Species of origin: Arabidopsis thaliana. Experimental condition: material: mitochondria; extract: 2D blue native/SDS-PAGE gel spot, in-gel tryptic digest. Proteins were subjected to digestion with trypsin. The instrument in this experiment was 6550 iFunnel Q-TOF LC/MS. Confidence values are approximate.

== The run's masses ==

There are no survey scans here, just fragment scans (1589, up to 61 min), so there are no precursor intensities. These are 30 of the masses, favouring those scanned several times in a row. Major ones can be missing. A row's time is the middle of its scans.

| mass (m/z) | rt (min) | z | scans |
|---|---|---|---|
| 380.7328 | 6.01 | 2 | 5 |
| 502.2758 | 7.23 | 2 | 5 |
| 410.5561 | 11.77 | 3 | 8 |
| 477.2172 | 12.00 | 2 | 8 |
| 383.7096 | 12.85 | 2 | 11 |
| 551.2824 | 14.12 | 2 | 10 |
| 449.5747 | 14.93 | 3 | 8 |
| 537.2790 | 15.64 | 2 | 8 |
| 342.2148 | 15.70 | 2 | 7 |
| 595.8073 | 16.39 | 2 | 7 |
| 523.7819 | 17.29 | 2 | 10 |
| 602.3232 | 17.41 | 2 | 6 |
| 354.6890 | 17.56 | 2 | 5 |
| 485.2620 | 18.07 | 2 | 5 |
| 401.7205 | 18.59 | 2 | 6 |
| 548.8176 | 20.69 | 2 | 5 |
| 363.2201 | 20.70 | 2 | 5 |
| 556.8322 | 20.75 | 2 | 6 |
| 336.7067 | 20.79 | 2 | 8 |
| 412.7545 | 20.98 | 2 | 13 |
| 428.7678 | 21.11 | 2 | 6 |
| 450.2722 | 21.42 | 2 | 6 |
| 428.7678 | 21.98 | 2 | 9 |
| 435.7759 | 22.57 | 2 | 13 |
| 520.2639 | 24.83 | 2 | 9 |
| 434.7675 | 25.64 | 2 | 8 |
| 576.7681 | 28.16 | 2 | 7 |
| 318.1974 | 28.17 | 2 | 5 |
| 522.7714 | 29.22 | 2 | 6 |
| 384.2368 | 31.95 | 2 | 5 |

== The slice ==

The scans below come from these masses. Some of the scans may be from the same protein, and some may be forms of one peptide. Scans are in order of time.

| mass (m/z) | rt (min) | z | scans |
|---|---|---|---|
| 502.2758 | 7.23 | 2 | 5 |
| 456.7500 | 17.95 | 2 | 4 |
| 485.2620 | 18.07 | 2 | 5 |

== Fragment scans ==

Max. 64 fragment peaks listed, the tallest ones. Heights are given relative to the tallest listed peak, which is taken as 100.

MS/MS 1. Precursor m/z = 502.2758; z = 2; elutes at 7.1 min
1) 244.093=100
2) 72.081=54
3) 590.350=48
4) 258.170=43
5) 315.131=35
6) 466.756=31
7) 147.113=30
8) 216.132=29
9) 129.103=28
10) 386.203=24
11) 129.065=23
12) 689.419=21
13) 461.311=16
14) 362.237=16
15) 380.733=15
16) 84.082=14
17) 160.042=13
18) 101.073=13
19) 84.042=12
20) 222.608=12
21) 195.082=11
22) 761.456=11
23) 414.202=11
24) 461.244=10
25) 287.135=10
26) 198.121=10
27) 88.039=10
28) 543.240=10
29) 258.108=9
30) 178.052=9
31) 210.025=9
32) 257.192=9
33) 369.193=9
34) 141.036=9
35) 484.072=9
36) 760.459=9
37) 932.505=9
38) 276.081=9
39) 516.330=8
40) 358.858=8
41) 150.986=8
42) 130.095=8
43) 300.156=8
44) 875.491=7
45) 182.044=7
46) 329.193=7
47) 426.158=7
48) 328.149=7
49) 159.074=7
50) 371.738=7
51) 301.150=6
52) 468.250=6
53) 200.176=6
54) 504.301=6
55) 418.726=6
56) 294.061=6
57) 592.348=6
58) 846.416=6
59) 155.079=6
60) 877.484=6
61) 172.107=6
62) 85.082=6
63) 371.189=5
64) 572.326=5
Candidate: AGDAVEVSKK - 99%
Matched peaks: 147.113 y(1) | 362.237 y(3) | 461.311 y(4) | 590.350 y(5) | 689.419 y(6) | 760.459 y(7) | 380.733 y(7)(2+) | 875.491 y(8) | 932.505 y(9) | 466.756 y(9)(2+) | 129.065 b(2) | 244.093 b(3) | 315.131 b(4) | 414.202 b(5) | 543.240 b(6) | 129.103 y(1)-18 | 101.073 a(2) | 287.135 a(4) | 386.203 a(5) | 216.132 int. SK | 300.156 int. AVE | 72.081 imm V | 84.082 imm K-17 | 88.039 imm D

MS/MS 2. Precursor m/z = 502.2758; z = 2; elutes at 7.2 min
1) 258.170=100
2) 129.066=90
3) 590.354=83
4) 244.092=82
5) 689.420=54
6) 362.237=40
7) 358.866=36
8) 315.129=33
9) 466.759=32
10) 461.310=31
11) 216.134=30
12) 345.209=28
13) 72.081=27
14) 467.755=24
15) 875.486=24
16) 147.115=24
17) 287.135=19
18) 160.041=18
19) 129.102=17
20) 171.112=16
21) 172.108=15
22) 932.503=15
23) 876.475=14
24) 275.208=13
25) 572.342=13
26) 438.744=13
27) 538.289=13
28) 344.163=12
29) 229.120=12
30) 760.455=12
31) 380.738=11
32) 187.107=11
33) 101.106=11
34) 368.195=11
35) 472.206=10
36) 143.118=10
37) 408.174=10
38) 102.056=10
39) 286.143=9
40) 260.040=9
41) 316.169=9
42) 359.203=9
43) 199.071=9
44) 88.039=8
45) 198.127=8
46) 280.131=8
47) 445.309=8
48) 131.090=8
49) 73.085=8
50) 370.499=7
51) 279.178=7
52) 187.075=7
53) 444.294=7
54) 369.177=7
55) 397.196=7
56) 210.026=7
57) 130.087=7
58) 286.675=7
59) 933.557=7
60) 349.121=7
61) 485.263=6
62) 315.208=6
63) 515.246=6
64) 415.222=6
Same precursor as scan 1 and at about the same time. Shared peaks include scan 1's y(4), y(5), y(6), y(7), y(7)(2+), y(8), y(9) and y(9)(2+).
Candidate: AGDAVEVSKK - 99%
Matched peaks: 147.115 y(1) | 275.208 y(2) | 362.237 y(3) | 461.310 y(4) | 590.354 y(5) | 689.420 y(6) | 345.209 y(6)(2+) | 760.455 y(7) | 380.738 y(7)(2+) | 875.486 y(8) | 932.503 y(9) | 466.759 y(9)(2+) | 129.066 b(2) | 244.092 b(3) | 315.129 b(4) | 129.102 y(1)-18 | 130.087 y(1)-17 | 572.342 y(5)-18 | 286.675 y(5)-18(2+) | 287.135 a(4) | 143.118 int. AV-28 | 171.112 int. AV | 187.107 int. VS | 216.134 int. SK | 229.120 int. VE | 72.081 imm V | 88.039 imm D | 102.056 imm E

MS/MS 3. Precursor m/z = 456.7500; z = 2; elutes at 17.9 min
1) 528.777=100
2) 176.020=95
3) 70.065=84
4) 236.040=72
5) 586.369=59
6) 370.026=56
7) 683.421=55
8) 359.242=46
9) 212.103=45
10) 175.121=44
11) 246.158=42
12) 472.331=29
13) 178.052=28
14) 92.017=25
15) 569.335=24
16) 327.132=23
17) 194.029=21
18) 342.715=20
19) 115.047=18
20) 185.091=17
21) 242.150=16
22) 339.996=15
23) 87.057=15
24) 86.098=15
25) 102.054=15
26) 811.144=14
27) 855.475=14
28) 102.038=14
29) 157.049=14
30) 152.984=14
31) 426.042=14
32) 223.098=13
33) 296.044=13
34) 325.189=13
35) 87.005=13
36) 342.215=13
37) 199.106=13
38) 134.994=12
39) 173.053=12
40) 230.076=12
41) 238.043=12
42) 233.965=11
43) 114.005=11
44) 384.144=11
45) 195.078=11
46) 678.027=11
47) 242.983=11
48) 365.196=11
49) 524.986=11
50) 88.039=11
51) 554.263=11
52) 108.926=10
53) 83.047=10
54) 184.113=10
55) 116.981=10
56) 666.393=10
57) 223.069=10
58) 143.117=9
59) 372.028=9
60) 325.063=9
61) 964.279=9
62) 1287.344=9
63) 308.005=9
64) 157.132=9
Candidate: GGDPNILAR - 99%
Matched peaks: 175.121 y(1) | 246.158 y(2) | 359.242 y(3) | 472.331 y(4) | 586.369 y(5) | 683.421 y(6) | 342.215 y(6)(2+) | 855.475 y(8) | 230.076 b(3) | 327.132 b(4) | 554.263 b(6) | 569.335 y(5)-17 | 666.393 y(6)-17 | 87.057 a(2) | 325.189 int. PNI | 70.065 imm P | 86.098 imm L/I | 88.039 imm D

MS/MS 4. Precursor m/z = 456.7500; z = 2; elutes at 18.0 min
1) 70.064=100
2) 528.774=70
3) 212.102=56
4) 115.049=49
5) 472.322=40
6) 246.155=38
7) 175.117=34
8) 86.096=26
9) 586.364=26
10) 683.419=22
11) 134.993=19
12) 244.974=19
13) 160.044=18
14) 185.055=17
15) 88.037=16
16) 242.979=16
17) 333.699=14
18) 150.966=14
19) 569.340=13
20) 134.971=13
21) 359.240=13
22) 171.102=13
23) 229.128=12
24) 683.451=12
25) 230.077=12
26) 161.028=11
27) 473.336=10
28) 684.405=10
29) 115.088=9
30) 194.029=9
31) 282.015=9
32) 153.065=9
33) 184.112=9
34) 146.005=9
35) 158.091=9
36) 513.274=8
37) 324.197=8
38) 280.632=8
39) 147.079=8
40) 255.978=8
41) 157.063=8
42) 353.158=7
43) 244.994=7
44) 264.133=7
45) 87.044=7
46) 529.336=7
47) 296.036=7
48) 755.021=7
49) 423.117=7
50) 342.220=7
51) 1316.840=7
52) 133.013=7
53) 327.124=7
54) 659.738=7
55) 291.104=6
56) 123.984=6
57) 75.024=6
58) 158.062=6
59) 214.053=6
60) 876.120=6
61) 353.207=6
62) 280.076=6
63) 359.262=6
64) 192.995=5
Same precursor as scan 3 and at about the same time. Recurring here: scan 3's b(4), y(1), y(2), y(3), y(4), y(5), y(6) and y(6)(2+).
Candidate: GGDPNILAR - 99%
Matched peaks: 175.117 y(1) | 246.155 y(2) | 359.240 y(3) | 472.322 y(4) | 586.364 y(5) | 683.419 y(6) | 342.220 y(6)(2+) | 115.049 b(2) | 230.077 b(3) | 327.124 b(4) | 158.091 y(1)-17 | 229.128 y(2)-17 | 569.340 y(5)-17 | 333.699 y(6)-17(2+) | 212.102 int. PN | 70.064 imm P | 86.096 imm L/I | 88.037 imm D

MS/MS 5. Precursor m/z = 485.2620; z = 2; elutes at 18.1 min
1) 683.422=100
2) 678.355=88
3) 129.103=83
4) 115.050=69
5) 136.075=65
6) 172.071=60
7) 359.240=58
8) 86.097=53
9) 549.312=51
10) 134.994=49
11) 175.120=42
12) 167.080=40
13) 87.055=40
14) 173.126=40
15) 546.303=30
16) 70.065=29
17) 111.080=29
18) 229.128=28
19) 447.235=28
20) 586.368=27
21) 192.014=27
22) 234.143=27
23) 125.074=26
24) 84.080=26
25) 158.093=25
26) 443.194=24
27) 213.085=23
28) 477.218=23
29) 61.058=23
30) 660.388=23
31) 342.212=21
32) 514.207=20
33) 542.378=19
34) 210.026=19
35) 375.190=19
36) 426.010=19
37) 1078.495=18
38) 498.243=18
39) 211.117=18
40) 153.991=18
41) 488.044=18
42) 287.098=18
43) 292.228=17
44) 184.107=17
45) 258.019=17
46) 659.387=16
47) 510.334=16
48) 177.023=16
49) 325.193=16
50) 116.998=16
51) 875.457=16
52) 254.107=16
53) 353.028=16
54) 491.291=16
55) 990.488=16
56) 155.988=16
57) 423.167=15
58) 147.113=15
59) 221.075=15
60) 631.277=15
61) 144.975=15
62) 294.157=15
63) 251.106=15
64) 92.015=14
Against scan 3, this peptide measures about 57.02 Da heavier. The peaks in common include that scan's y(1), y(3), y(5), y(6) and y(6)(2+). Moved by the same mass: that scan's b(3) to 287.098 (b(4) here).
Candidate: GGGDPNILAR - 99%
Matched peaks: 175.120 y(1) | 359.240 y(3) | 586.368 y(5) | 683.422 y(6) | 342.212 y(6)(2+) | 115.050 b(2) | 172.071 b(3) | 287.098 b(4) | 158.093 y(1)-17 | 229.128 y(2)-17 | 87.055 a(2) | 70.065 imm P | 86.097 imm L/I

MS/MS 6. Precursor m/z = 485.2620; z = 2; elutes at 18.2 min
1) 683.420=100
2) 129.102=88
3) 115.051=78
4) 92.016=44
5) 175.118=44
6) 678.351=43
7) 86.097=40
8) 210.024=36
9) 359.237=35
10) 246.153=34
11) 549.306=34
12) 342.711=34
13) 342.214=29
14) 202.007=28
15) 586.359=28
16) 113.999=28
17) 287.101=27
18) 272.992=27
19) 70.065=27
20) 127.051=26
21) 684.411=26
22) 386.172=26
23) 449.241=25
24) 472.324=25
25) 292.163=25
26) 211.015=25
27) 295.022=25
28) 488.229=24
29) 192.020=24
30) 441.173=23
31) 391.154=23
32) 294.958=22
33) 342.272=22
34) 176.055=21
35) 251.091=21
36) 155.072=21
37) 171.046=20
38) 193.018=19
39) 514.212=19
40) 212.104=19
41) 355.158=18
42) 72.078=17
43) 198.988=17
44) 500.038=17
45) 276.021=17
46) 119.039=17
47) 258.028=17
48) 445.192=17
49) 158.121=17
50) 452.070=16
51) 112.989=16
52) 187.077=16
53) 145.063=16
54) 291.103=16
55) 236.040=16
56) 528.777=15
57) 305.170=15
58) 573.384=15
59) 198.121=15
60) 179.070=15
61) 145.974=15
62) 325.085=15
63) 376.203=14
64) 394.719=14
Same precursor as scan 5 and at about the same time. Shared peaks include scan 5's b(2), b(4), y(1), y(3), y(5), y(6) and y(6)(2+).
Candidate: GGGDPNILAR - 99%
Matched peaks: 175.118 y(1) | 246.153 y(2) | 359.237 y(3) | 472.324 y(4) | 586.359 y(5) | 683.420 y(6) | 342.214 y(6)(2+) | 115.051 b(2) | 287.101 b(4) | 70.065 imm P | 86.097 imm L/I

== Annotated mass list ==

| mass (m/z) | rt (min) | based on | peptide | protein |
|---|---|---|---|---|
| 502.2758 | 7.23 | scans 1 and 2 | AGDAVEVSKK | TOM9-2 |
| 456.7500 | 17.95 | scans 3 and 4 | GGDPNILAR | TOM9-2 |
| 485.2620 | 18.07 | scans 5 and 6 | GGGDPNILAR | TOM9-2 |

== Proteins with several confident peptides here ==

- Scans 1, 2, 3, 4, 5 and 6: 3 peptides of Mitochondrial import receptor subunit TOM9-2 (TOM9-2, Q9FNC9). These scans cover residues 12-21 and 35-44 of its 99 residues.